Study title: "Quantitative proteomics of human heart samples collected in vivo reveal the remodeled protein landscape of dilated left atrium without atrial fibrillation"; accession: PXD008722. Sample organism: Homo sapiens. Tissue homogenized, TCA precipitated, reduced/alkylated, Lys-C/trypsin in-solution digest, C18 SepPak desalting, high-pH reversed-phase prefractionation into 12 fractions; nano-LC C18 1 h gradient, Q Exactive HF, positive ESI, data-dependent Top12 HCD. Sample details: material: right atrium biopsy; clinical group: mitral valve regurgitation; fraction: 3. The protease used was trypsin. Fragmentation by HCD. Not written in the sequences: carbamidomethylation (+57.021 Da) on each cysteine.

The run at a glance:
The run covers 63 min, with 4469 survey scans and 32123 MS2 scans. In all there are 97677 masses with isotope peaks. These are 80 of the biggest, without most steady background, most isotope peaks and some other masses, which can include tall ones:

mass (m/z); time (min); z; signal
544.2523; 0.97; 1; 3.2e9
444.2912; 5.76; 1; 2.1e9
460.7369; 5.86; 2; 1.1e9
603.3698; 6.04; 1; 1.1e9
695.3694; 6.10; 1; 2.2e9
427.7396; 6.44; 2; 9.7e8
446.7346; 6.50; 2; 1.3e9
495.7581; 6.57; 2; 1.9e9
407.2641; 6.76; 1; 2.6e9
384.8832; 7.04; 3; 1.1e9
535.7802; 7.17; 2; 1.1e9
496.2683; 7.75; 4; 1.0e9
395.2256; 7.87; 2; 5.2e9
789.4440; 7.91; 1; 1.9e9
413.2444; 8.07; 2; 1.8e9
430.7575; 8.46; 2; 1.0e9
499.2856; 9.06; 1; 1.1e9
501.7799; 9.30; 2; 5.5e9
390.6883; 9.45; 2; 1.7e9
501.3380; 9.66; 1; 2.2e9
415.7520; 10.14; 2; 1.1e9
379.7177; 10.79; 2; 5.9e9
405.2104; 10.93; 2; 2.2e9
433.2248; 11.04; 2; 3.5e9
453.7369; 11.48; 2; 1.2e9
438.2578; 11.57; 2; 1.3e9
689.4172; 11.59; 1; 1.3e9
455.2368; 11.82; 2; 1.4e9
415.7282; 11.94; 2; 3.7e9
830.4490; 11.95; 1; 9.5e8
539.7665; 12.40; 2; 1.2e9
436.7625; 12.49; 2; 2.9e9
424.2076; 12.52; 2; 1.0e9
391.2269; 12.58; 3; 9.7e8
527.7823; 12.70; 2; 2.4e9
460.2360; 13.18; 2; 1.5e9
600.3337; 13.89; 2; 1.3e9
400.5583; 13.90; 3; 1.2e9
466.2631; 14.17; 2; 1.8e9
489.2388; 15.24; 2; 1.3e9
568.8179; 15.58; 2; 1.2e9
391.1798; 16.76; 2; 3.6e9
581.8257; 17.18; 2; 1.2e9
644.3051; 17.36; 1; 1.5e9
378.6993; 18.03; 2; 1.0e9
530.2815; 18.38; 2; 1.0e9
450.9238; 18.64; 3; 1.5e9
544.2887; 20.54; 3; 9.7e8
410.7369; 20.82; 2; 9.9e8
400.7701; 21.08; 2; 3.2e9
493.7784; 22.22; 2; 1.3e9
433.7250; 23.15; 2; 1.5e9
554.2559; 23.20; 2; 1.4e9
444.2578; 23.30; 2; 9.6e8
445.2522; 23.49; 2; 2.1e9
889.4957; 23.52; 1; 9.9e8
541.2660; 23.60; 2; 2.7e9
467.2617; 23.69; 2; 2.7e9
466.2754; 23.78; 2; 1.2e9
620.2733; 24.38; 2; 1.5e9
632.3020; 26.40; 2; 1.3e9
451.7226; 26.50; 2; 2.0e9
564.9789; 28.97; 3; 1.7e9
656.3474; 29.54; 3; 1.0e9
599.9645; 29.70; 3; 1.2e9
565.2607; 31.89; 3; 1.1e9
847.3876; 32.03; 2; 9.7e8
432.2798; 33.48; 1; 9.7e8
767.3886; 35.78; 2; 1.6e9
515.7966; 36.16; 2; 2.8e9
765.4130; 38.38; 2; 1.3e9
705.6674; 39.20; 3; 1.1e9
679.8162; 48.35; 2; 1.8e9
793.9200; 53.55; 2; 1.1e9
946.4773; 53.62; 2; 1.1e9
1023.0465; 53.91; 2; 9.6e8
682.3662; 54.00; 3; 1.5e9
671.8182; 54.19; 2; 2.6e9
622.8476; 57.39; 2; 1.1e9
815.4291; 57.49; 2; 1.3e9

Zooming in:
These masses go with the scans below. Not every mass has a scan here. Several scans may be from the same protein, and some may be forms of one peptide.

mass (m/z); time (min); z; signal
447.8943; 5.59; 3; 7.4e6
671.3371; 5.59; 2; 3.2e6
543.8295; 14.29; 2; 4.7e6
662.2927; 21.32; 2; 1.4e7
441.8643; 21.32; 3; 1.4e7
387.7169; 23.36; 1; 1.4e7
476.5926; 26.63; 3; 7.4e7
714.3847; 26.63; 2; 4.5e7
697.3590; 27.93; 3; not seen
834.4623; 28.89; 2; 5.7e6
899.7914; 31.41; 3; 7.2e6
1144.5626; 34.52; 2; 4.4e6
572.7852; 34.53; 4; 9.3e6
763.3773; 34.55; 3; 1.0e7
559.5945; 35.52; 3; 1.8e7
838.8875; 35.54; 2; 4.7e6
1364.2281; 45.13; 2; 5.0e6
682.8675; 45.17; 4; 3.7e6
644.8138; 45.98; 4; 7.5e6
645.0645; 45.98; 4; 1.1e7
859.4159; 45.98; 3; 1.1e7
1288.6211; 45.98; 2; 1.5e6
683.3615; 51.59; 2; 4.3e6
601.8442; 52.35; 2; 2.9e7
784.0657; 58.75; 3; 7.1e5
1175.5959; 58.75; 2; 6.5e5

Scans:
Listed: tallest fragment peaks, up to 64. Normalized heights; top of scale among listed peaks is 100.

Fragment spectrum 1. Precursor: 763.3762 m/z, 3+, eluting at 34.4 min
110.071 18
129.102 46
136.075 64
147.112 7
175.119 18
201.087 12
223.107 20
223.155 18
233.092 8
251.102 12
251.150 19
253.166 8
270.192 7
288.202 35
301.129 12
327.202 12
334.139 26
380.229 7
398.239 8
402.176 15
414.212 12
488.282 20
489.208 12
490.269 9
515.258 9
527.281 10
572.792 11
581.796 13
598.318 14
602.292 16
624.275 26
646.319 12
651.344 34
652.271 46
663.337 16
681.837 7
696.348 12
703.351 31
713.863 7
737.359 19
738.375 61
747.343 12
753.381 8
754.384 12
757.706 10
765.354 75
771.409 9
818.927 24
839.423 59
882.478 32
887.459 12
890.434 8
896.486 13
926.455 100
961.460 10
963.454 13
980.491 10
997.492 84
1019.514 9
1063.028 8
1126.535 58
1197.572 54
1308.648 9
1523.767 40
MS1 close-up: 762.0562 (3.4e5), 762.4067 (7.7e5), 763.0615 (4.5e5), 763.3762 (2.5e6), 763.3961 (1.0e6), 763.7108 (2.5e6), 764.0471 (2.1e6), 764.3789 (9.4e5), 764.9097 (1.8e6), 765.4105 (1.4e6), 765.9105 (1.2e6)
Peptide call: YSTYHIPTKAEASTSYAELR
Confidence: almost certain, 99%
Source protein: Titin (TTN, Q8WZ42)
Peak assignments:
926.455 y8+
997.492 y9+
765.354 b6+
136.075 immonium Y
738.375 y6+
839.423 y7+
1126.535 y10+
1197.572 y11+
652.271 b5+
1523.767 y14+
288.202 y2+
651.344 y5+
624.275 a5+
334.139 b3-H2O+
818.927 y15++
488.282 y4+
223.107 a2+
737.359 a6+
251.150 int HI
175.119 y1+
223.155 int HI-CO
110.071 immonium H
663.337 y12++
402.176 int TYH
598.318 int PTKAEA
581.796 b10++
963.454 b8+
301.129 int YH
887.459 y16++
327.202 int PTK
201.087 int AE
747.343 b6-H2O+
251.102 b2+
646.319 b11++
414.212 int YHI
489.208 int STYH
572.792 b10-H2O++
757.706 precursor-NH3+++
527.281 int PTKAE
1308.648 y12-NH3+
515.258 int TYHI
1019.514 y18++
753.381 y14-H2O++
1063.028 y19++
398.239 int PTKA
233.092 b2-H2O+
681.837 b12++
713.863 y13++
270.192 y2-H2O+

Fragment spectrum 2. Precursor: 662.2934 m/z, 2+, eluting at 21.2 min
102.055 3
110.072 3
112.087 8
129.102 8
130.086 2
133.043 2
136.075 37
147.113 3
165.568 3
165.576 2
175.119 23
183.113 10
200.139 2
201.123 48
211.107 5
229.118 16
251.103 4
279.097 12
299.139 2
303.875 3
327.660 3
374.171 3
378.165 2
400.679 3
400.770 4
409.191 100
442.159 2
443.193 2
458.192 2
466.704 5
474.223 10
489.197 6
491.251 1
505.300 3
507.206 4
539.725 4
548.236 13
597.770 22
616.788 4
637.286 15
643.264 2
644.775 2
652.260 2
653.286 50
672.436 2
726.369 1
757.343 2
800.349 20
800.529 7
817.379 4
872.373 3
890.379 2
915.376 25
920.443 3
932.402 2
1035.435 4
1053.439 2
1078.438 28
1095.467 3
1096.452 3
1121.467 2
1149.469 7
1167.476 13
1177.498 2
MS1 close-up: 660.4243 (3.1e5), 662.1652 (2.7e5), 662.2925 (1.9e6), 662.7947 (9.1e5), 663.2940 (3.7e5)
Peptide call: EVYDYYCRR
Confidence: almost certain, 99%
Source protein: Titin (TTN, Q8WZ42)
Peak assignments:
409.191 y5++
653.286 precursor-H2O++
201.123 a2+
136.075 immonium Y
1078.438 y7-NH3+
915.376 y6-NH3+
175.119 y1+
597.770 y8++
800.349 y5-NH3+
229.118 b2+
637.286 y4-NH3+
548.236 y7++
279.097 int YD
474.223 y3-NH3+
112.087 immonium R-NH3
1149.469 b8+
489.197 b4-H2O+
211.107 b2-H2O+
466.704 y6++
251.103 int YD-CO
817.379 y5+
539.725 y7-NH3++
507.206 b4+
102.055 a1+
1095.467 y7+
374.171 b3-H2O+
327.660 y4++
400.679 y5-NH3++
932.402 y6+
643.264 int YYCR
458.192 y6-NH3++
652.260 b5-H2O+
442.159 int YDY
1121.467 a8+
378.165 int VYD
1177.498 y8-NH3+
133.043 immonium C(cam)
491.251 y3+

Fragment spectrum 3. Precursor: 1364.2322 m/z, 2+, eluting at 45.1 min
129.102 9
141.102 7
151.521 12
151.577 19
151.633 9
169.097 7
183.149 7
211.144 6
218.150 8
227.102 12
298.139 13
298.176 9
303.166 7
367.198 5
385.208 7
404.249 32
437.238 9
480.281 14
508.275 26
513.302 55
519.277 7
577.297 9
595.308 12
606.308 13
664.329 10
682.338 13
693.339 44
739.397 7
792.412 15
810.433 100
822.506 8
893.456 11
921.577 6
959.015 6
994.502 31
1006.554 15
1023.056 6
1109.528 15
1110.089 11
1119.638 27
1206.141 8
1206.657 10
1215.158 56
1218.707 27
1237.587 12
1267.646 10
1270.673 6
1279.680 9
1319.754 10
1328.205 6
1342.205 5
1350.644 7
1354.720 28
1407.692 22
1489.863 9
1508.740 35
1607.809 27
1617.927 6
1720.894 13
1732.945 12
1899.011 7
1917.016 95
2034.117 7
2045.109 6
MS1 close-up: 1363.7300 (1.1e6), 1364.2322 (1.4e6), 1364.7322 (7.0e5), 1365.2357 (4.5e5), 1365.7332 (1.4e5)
Peptide call: APEPISSKPVIVTGLQDTTVSSDSVAK at M+1
Confidence: almost certain, 99%
Source protein: Titin (TTN, Q8WZ42)
Peak assignments:
810.433 b8+
1917.016 y19+
1215.158 y24++
513.302 int PISSK
693.339 y7+
1508.740 y15+
404.249 y4+
994.502 y10+
1354.720 precursor-H2O++
1607.809 y16+
1218.707 b12+
1119.638 b11+
508.275 b5+
1407.692 y14+
1006.554 b10+
792.412 y8+
1109.528 y11+
480.281 a5+
682.338 b7+
1720.894 y17+
606.308 y6+
298.139 b3+
595.308 b6+
1237.587 y12+
1732.945 b17+
227.102 int PE
1110.089 y22++
893.456 y9+
1319.754 b13+
664.329 b7-H2O+
577.297 b6-H2O+
1279.680 y25++
298.176 int PIS
1489.863 b15+
129.102 y1-H2O+
437.238 int PEPI
218.150 y2+
183.149 int PI-CO
519.277 y5+
385.208 int PISS
303.166 int SSK
169.097 b2+
1899.011 y19-H2O+
141.102 a2+
2034.117 b20+
1023.056 y20++
1617.927 b16+
1328.205 y26++
1270.673 y25-H2O++
2045.109 y20+
959.015 y19++
211.144 int PI

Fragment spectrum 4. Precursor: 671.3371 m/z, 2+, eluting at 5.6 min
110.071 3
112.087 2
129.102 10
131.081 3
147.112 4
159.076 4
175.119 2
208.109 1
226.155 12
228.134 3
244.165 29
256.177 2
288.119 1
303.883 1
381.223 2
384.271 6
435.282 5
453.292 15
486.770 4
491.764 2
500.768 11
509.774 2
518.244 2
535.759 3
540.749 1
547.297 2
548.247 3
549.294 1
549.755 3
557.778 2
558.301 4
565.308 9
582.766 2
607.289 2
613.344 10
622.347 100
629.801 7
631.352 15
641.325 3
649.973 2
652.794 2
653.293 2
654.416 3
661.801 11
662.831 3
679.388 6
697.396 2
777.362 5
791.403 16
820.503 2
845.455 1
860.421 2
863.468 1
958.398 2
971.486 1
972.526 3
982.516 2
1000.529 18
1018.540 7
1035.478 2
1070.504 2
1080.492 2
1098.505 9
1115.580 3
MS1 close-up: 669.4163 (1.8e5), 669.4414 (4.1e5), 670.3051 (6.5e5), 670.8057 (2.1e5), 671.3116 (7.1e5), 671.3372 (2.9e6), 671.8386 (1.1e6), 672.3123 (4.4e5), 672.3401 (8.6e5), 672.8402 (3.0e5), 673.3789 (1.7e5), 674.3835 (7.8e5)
Peptide call: RVKS(+79.97)PEPSHPK
Confidence: almost certain, 99%
Source protein: Titin (TTN, Q8WZ42)
Peak assignments:
622.347 precursor-H3PO4++
244.165 y2+
1000.529 b9-H3PO4+
791.403 y7+
453.292 b4-H3PO4+
226.155 y2-H2O+
500.768 b9-H3PO4++
129.102 y1-H2O+
1098.505 b9+
565.308 y5+
384.271 b3+
679.388 b6-H3PO4+
777.362 b6+
147.112 y1+
110.071 immonium H
549.755 b9++
548.247 int PEPSH
112.087 immonium R-NH3
860.421 y8-H3PO4+
1070.504 a9+
1080.492 b9-H2O+
381.223 y3+
547.297 y5-H2O+
958.398 y8+
256.177 b2+
549.294 b10-H3PO4++
863.468 b8-H3PO4+
540.749 b9-H2O++

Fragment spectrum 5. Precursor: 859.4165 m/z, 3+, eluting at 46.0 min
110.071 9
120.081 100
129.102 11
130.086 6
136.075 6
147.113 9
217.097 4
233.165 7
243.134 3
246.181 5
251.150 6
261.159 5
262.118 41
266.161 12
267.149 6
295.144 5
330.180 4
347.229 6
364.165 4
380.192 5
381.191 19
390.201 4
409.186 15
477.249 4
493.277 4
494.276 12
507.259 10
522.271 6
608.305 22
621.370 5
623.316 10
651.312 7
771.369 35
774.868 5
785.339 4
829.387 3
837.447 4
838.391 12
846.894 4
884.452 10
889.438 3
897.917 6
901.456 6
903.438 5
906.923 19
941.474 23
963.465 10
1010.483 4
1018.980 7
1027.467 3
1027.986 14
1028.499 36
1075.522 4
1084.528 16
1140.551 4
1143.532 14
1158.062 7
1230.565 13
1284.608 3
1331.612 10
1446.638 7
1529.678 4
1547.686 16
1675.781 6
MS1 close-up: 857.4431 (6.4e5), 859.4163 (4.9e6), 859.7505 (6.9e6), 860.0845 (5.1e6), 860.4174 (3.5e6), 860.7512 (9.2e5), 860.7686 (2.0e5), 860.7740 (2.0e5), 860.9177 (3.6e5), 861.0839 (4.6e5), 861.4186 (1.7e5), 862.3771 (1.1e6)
Peptide call: GGFFLEIHKTDTSDSGLYTCTVK
Confidence: almost certain, 99%
Source protein: Titin (TTN, Q8WZ42)
Peak assignments:
120.081 immonium F
262.118 b3+
1028.499 y9+
771.369 y6+
941.474 y8+
608.305 y5+
381.191 a4+
906.923 y16++
1084.528 y19++
1547.686 y14+
409.186 b4+
1027.986 y18++
1143.532 y10+
1230.565 y11+
266.161 int HK
838.391 y15++
494.276 a5+
129.102 y1-H2O+
507.259 y4+
963.465 y17++
623.316 b11++
884.452 y7+
1331.612 y12+
147.113 y1+
110.071 immonium H
1018.980 y18-H2O++
233.165 int FL-CO
1158.062 y20++
1446.638 y13+
651.312 b6+
267.149 int FF-CO
136.075 immonium Y
347.229 y3+
522.271 b5+
897.917 y16-H2O++
1675.781 y15+
130.086 y1-NH3+
251.150 int IH
901.456 b8+
246.181 y2+
380.192 int EIH
261.159 int FL
774.868 b14++
903.438 b17++
295.144 int FF
1075.522 y19-H2O++
390.201 int FLE
846.894 b16++
493.277 int LEIH
1529.678 y14-H2O+
243.134 int LE
829.387 y15-H2O++

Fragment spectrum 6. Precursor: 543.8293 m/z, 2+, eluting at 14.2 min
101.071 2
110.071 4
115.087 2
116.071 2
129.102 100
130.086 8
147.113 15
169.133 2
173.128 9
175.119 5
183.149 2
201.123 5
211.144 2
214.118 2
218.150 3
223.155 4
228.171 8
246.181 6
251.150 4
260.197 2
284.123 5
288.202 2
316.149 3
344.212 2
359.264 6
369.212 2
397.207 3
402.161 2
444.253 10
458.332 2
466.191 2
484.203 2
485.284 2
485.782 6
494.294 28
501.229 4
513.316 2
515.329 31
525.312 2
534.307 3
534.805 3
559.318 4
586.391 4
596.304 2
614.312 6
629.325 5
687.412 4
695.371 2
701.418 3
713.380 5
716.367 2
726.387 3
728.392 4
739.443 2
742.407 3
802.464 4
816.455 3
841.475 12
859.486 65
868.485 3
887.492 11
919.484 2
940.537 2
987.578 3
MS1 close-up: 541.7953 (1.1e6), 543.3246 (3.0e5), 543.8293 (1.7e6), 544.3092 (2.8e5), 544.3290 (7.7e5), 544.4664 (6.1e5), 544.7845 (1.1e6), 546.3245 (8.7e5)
Peptide call: VKGTDQVLVK
Confidence: almost certain, 99%
Source protein: Titin (TTN, Q8WZ42)
Peak assignments:
129.102 y1-H2O+
859.486 y8+
494.294 y9++
147.113 y1+
841.475 b8+
228.171 b2+
130.086 y1-NH3+
246.181 y2+
359.264 y3+
485.782 y9-NH3++
629.325 b6+
586.391 y5+
802.464 y7+
728.392 b7+
987.578 y9+
701.418 y6+
485.284 y9-H2O++
211.144 b2-NH3+
369.212 b4-NH3+
101.071 immonium Q
940.537 b9+
458.332 y4+
402.161 int GTDQ

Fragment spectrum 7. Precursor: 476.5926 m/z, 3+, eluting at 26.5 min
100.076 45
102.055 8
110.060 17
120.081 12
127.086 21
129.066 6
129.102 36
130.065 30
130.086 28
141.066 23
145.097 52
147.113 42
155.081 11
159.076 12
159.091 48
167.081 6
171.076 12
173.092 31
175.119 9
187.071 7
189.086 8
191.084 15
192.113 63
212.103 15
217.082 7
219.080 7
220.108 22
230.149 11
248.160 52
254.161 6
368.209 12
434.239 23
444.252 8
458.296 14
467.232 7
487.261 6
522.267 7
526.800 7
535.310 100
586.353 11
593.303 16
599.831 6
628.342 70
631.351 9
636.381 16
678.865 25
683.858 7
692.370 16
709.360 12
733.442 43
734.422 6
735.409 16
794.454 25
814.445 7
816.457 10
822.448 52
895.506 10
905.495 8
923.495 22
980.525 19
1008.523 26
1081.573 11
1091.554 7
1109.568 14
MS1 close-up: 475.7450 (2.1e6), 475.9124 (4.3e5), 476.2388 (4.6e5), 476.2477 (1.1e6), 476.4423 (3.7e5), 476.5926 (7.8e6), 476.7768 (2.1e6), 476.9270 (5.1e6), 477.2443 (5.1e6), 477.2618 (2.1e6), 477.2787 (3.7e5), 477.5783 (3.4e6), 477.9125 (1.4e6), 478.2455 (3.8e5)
Peptide call: ATGEPRPTAIWTK
Confidence: almost certain, 99%
Source protein: Titin (TTN, Q8WZ42)
Peak assignments:
535.310 y9++
628.342 y11++
248.160 y2+
145.097 a2+
159.091 immonium W
147.113 y1+
129.102 y1-H2O+
173.092 b2+
130.086 y1-NH3+
678.865 y12++
434.239 y3+
141.066 int TG-H2O
636.381 int PRPTAI
212.103 b3-H2O+
709.360 b7+
159.076 int TG
155.081 b2-H2O+
230.149 y2-H2O+
816.457 y7+
102.055 immonium E
187.071 int GE
526.800 y9-NH3++
599.831 y10++
254.161 int PR

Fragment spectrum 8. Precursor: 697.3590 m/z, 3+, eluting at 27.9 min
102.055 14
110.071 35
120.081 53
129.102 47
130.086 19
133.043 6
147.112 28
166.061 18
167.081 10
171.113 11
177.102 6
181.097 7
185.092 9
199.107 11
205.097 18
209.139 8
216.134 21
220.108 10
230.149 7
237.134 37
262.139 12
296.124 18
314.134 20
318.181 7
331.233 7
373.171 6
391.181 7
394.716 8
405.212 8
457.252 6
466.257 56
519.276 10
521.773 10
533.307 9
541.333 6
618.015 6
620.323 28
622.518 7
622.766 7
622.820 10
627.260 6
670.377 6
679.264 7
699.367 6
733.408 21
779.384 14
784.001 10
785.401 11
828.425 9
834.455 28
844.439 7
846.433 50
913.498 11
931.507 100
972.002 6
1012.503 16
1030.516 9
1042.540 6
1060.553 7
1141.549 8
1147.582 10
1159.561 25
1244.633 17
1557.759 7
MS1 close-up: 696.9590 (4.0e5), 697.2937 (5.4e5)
Peptide call: FGLSKPSEPSEPTITKEDK
Confidence: almost certain, 99%
Source protein: Titin (TTN, Q8WZ42)
Peak assignments:
931.507 y8+
466.257 y8++
120.081 immonium F
846.433 b8+
129.102 y1-H2O+
620.323 y5+
834.455 y7+
147.112 y1+
1159.561 b11+
733.408 y6+
216.134 int SK
314.134 int PSE
130.086 y1-NH3+
205.097 b2+
296.124 int PSE-H2O
1244.633 y11+
1012.503 b10-H2O+
102.055 immonium E
779.384 y14++
262.139 y2+
199.107 int PT
171.113 int GL
913.498 y8-H2O+
167.081 int PS-H2O
622.820 y11++
519.276 y4+
521.773 y9-H2O++
1147.582 y10+
185.092 int PS
1030.516 b10+
533.307 b5+
828.425 b8-H2O+
405.212 b4+
1141.549 b11-H2O+
1557.759 y14+
318.181 b3+
391.181 y3+
230.149 int TK
1060.553 y9+
181.097 int PT-H2O
177.102 a2+
541.333 int PTITK
972.002 y18++
627.260 int PSEPSE
457.252 y8-H2O++
670.377 int PTITKE
1042.540 y9-H2O+
373.171 y3-H2O+

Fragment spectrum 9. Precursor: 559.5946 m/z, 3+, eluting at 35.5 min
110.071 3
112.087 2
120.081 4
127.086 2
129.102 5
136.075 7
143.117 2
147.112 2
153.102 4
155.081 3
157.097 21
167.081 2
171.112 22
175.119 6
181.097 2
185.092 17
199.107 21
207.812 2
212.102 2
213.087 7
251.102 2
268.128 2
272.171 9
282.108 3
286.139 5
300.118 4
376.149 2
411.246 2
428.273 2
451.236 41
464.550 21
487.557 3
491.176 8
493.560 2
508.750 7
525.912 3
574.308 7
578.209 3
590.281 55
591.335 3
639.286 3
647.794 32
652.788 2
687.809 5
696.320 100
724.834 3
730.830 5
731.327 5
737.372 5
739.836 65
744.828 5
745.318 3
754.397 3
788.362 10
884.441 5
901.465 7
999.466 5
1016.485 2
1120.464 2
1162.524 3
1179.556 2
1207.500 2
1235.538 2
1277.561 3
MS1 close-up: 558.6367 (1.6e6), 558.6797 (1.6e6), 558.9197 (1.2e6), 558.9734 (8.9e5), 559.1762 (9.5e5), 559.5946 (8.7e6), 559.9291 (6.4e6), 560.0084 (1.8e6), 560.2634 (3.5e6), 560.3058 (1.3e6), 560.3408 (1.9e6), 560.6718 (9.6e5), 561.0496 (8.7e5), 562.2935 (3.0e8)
Peptide call: TPSPDYDFYYRPR
Confidence: almost certain, 99%
Source protein: Titin (TTN, Q8WZ42)
Peak assignments:
696.320 y10++
739.836 y11++
590.281 y8++
451.236 y6++
647.794 y9++
171.112 a2+
199.107 b2+
157.097 int PS-CO
464.550 y10+++
185.092 int PS
788.362 y12++
272.171 y2+
491.176 int PDYD
136.075 immonium Y
901.465 y6+
574.308 y4-NH3+
213.087 int PD
508.750 y7++
175.119 y1+
687.809 y10-NH3++
737.372 y5-NH3+
884.441 y6-NH3+
286.139 b3+
731.327 y11-NH3++
730.830 y11-H2O++
999.466 y7-NH3+
120.081 immonium F
300.118 int SPD
1277.561 y9-NH3+
525.912 y12+++
282.108 int SPD-H2O
639.286 y9-NH3++
754.397 y5+
1162.524 y8-NH3+
591.335 y4+
181.097 b2-H2O+
167.081 int PS-H2O
268.128 b3-H2O+
1016.485 y7+
428.273 y3+
411.246 y3-NH3+
112.087 immonium R-NH3
376.149 int PDY
493.560 y11+++
1179.556 y8+

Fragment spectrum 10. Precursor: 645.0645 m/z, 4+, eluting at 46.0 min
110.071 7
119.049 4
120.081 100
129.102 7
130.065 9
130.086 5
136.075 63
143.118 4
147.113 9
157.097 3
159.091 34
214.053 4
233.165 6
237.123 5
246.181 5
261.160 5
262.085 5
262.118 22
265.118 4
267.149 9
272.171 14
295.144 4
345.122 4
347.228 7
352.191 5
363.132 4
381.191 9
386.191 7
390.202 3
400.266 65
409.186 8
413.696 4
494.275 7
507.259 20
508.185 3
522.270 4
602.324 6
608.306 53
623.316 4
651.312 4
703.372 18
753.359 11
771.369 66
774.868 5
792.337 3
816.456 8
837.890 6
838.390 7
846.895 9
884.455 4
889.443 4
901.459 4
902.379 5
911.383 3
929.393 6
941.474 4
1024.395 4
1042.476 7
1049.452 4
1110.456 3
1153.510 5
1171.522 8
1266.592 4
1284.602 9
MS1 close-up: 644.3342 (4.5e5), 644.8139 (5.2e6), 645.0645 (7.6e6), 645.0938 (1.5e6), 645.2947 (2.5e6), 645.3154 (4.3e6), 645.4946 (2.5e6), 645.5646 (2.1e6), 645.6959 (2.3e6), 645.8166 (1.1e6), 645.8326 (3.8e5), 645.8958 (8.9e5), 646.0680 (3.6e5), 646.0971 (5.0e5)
Peptide call: GGFFLEIHKTDTSDSGLYTCTVK at M+1
Confidence: almost certain, 99%
Source protein: Titin (TTN, Q8WZ42)
Peak assignments:
120.081 immonium F
771.369 y6+
136.075 immonium Y
608.306 y5+
262.118 b3+
507.259 y4+
753.359 y6-H2O+
147.113 y1+
846.895 b16++
381.191 a4+
267.149 int FF-CO
409.186 b4+
347.228 y3+
386.191 y6++
110.071 immonium H
129.102 y1-H2O+
838.390 y15++
494.275 a5+
837.890 b16-H2O++
233.165 int FL-CO
130.086 y1-NH3+
774.868 b14++
246.181 y2+
262.085 int TC
261.160 int FL
237.123 int YT-CO
651.312 b6+
884.455 y7+
345.122 int TCT-H2O
295.144 int FF
522.270 b5+
623.316 b11++
265.118 int YT
941.474 y8+
363.132 int TCT
901.459 b8+
390.202 int FLE

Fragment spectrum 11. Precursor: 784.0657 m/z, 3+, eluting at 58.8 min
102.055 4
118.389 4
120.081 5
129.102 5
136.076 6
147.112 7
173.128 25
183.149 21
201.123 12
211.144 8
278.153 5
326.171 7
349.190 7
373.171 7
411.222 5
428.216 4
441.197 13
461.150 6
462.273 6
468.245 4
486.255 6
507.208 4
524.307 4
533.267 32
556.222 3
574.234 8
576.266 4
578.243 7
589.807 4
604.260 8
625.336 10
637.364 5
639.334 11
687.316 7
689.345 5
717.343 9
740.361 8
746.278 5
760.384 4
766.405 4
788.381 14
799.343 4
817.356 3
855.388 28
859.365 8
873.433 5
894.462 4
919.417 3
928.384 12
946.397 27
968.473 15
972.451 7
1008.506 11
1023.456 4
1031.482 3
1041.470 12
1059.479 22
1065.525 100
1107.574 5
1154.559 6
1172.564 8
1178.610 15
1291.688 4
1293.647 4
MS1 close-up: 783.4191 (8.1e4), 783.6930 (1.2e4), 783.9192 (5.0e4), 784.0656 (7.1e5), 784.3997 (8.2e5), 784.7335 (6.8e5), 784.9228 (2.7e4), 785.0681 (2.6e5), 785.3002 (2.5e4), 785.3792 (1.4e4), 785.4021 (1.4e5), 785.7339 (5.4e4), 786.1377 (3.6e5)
Peptide call: SLGDISDEELLLPIDDYLAMK
Confidence: almost certain, 99%
Source protein: Titin (TTN, Q8WZ42)
Peak assignments:
1065.525 y9+
533.267 y9++
855.388 y7+
946.397 b9+
173.128 a2+
1059.479 b10+
183.149 int LP-CO
968.473 y8+
1178.610 y10+
441.197 int PIDD
928.384 b9-H2O+
201.123 b2+
1041.470 b10-H2O+
625.336 y5+
717.343 int PIDDYL
211.144 int LP
1172.564 b11+
604.260 int PIDDY
740.361 y6+
326.171 int PID
349.190 y3+
373.171 b4+
147.112 y1+
462.273 y4+
1154.559 b11-H2O+
136.076 immonium Y
486.255 b5+
461.150 int SDEE
278.153 y2+
129.102 y1-H2O+
507.208 int IDDY
468.245 b5-H2O+
799.343 b8-H2O+
1291.688 y11+
102.055 immonium E
589.807 y10++
817.356 b8+
1031.482 a10+

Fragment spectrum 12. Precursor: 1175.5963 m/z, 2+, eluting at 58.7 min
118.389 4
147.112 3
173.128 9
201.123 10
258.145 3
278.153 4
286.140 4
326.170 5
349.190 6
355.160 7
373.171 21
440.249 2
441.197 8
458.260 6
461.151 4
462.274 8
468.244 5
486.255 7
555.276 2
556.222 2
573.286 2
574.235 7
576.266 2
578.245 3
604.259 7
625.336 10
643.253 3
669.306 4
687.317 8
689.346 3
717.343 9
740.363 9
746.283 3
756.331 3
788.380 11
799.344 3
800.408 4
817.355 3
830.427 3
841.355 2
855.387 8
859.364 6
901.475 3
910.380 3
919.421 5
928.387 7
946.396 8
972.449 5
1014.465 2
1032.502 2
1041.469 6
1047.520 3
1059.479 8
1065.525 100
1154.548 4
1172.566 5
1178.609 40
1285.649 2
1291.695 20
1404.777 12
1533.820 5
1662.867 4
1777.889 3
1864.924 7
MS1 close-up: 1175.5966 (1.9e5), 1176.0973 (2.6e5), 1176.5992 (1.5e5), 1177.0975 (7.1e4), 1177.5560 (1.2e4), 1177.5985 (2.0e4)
The same neutral mass as scan 11, at another charge and at about the same time. Recurring here: scan 11's y3+, y4+, y5+, y6+, y7+, y9+, y10+ and y11+.
Peptide call: SLGDISDEELLLPIDDYLAMK
Confidence: highly likely, 90%
Source protein: Titin (TTN, Q8WZ42)
Peak assignments:
1065.525 y9+
1178.609 y10+
373.171 b4+
1291.695 y11+
1404.777 y12+
625.336 y5+
201.123 b2+
740.363 y6+
717.343 int PIDDYL
173.128 a2+
946.396 b9+
441.197 int PIDD
855.387 y7+
462.274 y4+
1059.479 b10+
486.255 b5+
928.387 b9-H2O+
355.160 b4-H2O+
604.259 int PIDDY
1864.924 y16+
1041.469 b10-H2O+
458.260 a5+
349.190 y3+
1533.820 y13+
468.244 b5-H2O+
1172.566 b11+
326.170 int PID
278.153 y2+
1154.548 b11-H2O+
1662.867 y14+
286.140 int LGD
461.151 int SDEE
799.344 b8-H2O+
258.145 b3+
147.112 y1+
817.355 b8+
1047.520 y9-H2O+
1777.889 y15+
573.286 b6+
1285.649 b12+
555.276 b6-H2O+

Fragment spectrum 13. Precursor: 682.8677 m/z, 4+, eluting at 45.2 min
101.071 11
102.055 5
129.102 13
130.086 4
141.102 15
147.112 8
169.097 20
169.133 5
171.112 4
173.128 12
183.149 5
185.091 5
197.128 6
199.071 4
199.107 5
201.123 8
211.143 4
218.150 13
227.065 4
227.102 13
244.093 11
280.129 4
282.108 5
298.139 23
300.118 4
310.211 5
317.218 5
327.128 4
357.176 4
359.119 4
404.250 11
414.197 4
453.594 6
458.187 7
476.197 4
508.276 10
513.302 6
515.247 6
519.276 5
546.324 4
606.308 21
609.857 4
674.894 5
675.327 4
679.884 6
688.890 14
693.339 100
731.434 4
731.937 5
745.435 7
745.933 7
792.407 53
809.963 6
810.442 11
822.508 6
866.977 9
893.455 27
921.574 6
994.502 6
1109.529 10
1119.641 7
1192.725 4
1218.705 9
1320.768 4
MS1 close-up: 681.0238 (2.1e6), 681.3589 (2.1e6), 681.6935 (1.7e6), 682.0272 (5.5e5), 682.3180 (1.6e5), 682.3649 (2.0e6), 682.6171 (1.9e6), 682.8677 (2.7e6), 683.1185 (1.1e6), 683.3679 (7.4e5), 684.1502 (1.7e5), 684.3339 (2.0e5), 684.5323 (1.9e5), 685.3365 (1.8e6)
Peptide call: APEPISSKPVIVTGLQDTTVSSDSVAK at M+2
Confidence: almost certain, 99%
Source protein: Titin (TTN, Q8WZ42)
Peak assignments:
693.339 y7+
792.407 y8+
893.455 y9+
298.139 b3+
606.308 y6+
169.097 b2+
141.102 a2+
688.890 b14++
227.102 int PE
129.102 y1-H2O+
218.150 y2+
244.093 int QD
404.250 y4+
101.071 immonium Q
1109.529 y11+
508.276 b5+
866.977 b17++
1218.705 b12+
201.123 y2-NH3+
147.112 y1+
1119.641 b11+
745.933 b15++ M+1
745.435 b15++
197.128 int PV
994.502 y10+
679.884 b14-H2O++
513.302 int PISSK
310.211 int PVI
519.276 y5+
183.149 int PI-CO
199.107 int PE-CO
317.218 y3+
169.133 int PV-CO
102.055 immonium E
675.327 y7-H2O+
130.086 y1-NH3+
211.143 int PI
357.176 int LQD
280.129 b3-H2O+
171.112 int GL
414.197 int GLQD
609.857 b12++

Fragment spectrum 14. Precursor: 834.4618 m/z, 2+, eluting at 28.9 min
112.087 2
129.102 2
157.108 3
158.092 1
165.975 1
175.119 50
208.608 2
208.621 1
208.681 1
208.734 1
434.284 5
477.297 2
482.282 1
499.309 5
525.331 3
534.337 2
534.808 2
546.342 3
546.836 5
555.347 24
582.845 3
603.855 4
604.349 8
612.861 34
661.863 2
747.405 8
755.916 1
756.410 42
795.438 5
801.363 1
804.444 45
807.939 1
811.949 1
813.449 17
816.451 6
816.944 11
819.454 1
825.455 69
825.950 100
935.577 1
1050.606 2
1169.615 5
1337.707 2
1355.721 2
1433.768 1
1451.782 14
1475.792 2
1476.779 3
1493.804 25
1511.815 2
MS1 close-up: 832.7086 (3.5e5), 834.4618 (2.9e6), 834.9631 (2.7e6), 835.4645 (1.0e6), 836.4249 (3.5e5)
Peptide call: LSQDDLEIVRPARR
Confidence: highly likely, 90%
Source protein: Titin (TTN, Q8WZ42)
Peak assignments:
825.950 precursor-NH3++
825.455 precursor-H2O++
175.119 y1+
612.861 y10++
1493.804 b13+
555.347 y9++
604.349 y10-NH3++
747.405 b13++
434.284 y7++
546.836 y9-NH3++
1169.615 b10+
499.309 y4+
603.855 y10-H2O++
157.108 y1-H2O+
546.342 y9-H2O++
1476.779 b13-NH3+
1475.792 b13-H2O+
1337.707 b12+
661.863 y11-NH3++
112.087 immonium R-NH3
158.092 y1-NH3+
482.282 y4-NH3+
801.363 b7+

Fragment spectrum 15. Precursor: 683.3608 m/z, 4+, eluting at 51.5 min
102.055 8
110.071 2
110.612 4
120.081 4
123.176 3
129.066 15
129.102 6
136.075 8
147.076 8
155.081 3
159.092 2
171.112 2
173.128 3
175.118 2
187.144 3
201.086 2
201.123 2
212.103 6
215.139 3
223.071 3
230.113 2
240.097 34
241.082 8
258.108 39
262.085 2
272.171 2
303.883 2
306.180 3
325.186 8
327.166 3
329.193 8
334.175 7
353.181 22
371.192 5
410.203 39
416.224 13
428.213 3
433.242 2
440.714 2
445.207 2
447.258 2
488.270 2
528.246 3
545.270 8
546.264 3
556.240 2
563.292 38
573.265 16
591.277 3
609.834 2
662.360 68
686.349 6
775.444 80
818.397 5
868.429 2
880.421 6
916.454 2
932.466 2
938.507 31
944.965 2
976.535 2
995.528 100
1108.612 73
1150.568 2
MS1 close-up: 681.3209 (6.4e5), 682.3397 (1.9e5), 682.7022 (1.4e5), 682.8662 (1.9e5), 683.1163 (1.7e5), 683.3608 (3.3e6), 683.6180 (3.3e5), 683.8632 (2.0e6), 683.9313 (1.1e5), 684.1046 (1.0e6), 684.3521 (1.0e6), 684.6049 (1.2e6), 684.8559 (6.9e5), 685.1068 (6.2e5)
Peptide call: VKVASIEIGPVSGQIMHAVGEEGGHVK at M+2
Confidence: about even, 50%
Other candidates: QEVAAAALRGPSGLEAHLPSSTAGQRR - less likely, 15%; anything else - less likely, 35%
More than one sequence is compatible with the scan.
Source protein: Titin (TTN, Q8WZ42), if the peptide is right
Peak assignments (top candidate):
102.055 immonium E
129.102 y1-H2O+
818.397 y16++
944.965 y19++
110.071 immonium H
916.454 y18++

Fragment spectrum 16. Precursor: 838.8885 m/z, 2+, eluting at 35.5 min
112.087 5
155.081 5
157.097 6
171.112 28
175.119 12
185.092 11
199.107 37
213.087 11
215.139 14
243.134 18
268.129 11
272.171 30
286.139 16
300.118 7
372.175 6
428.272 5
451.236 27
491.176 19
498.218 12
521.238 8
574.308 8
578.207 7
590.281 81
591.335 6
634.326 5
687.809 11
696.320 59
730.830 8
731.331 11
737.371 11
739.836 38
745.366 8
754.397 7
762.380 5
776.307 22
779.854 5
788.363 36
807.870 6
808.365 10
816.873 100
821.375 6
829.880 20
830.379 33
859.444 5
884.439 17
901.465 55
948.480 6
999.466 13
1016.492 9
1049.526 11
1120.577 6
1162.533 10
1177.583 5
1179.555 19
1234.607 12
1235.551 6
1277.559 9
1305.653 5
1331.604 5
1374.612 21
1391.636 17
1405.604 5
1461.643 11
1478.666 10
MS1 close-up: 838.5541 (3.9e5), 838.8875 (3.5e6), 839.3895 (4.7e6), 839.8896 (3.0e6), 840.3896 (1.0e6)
Same neutral mass as scan 9, in a different charge state and at about the same time. Recurring here: that scan's y6+, y6++, y7+, y8+, y8++, y10++, y11++ and y12++.
Peptide call: TPSPDYDFYYRPR
Confidence: almost certain, 99%
Source protein: Titin (TTN, Q8WZ42)
Peak assignments:
590.281 y8++
696.320 y10++
901.465 y6+
739.836 y11++
199.107 b2+
788.363 y12++
830.379 precursor-NH3++
272.171 y2+
171.112 a2+
451.236 y6++
776.307 b7+
1374.612 y10-NH3+
829.880 precursor-H2O++
491.176 int PDYD
1179.555 y8+
884.439 y6-NH3+
1391.636 y10+
286.139 b3+
999.466 y7-NH3+
498.218 b5+
175.119 y1+
185.092 int PS
687.809 y10-NH3++
1461.643 y11-NH3+
213.087 int PD
268.129 b3-H2O+
731.331 y11-NH3++
737.371 y5-NH3+
1162.533 y8-NH3+
1478.666 y11+
1016.492 y7+
1277.559 y9-NH3+
574.308 y4-NH3+
730.830 y11-H2O++
754.397 y5+
300.118 int SPD
591.335 y4+
157.097 int PS-CO
779.854 y12-NH3++
1405.604 b11+
428.272 y3+
112.087 immonium R-NH3
Further peaks fit a co-eluting peptide: LEEAGGATSVQIEMNK/2 at m/z 838.91, with b2+ 243.134, b3+ 372.175, y4+ 521.238, y5+ 634.326, y6+ 762.380, y8+ 948.480, y9+ 1049.526, y11+ 1177.583, y12+ 1234.607

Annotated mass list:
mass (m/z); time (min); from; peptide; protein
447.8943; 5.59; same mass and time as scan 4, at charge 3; RVKS(+79.97)PEPSHPK; TTN
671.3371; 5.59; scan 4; RVKS(+79.97)PEPSHPK; TTN
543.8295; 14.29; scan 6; VKGTDQVLVK; TTN
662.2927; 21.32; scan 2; EVYDYYCRR; TTN
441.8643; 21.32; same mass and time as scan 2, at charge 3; EVYDYYCRR; TTN
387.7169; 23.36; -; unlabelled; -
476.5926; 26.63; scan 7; ATGEPRPTAIWTK; TTN
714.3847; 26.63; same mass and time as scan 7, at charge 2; ATGEPRPTAIWTK; TTN
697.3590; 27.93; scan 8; FGLSKPSEPSEPTITKEDK; TTN
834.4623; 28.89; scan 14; LSQDDLEIVRPARR; TTN
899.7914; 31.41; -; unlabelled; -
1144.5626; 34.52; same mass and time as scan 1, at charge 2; YSTYHIPTKAEASTSYAELR; TTN
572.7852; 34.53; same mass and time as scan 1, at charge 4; YSTYHIPTKAEASTSYAELR; TTN
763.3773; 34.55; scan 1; YSTYHIPTKAEASTSYAELR; TTN
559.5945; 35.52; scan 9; TPSPDYDFYYRPR; TTN
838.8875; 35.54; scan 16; TPSPDYDFYYRPR; TTN
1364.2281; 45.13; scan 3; APEPISSKPVIVTGLQDTTVSSDSVAK at M+1; TTN
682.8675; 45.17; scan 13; APEPISSKPVIVTGLQDTTVSSDSVAK at M+2; TTN
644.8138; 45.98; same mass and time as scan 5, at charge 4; GGFFLEIHKTDTSDSGLYTCTVK; TTN
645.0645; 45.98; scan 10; GGFFLEIHKTDTSDSGLYTCTVK at M+1; TTN
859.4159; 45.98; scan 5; GGFFLEIHKTDTSDSGLYTCTVK; TTN
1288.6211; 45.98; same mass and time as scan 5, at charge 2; GGFFLEIHKTDTSDSGLYTCTVK; TTN
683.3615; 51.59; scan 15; VKVASIEIGPVSGQIMHAVGEEGGHVK at M+2 (only a guess); TTN, if the peptide is right
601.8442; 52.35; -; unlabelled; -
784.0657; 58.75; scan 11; SLGDISDEELLLPIDDYLAMK; TTN
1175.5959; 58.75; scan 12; SLGDISDEELLLPIDDYLAMK; TTN

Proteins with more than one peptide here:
- Scans 1, 2, 3, 4, 5, 6, 7, 8, 9, 10, 11, 12, 13, 14 and 16: 11 peptides of Titin (TTN, Q8WZ42). These scans cover residues 32127-32145, 32211-32220, 32590-32598, 32983-32996, 32998-33010, 33013-33033, 33087-33106, 33611-33621, 33771-33797, 33802-33814 and 33832-33854 of its 34350 residues. Scan 15 may belong here too.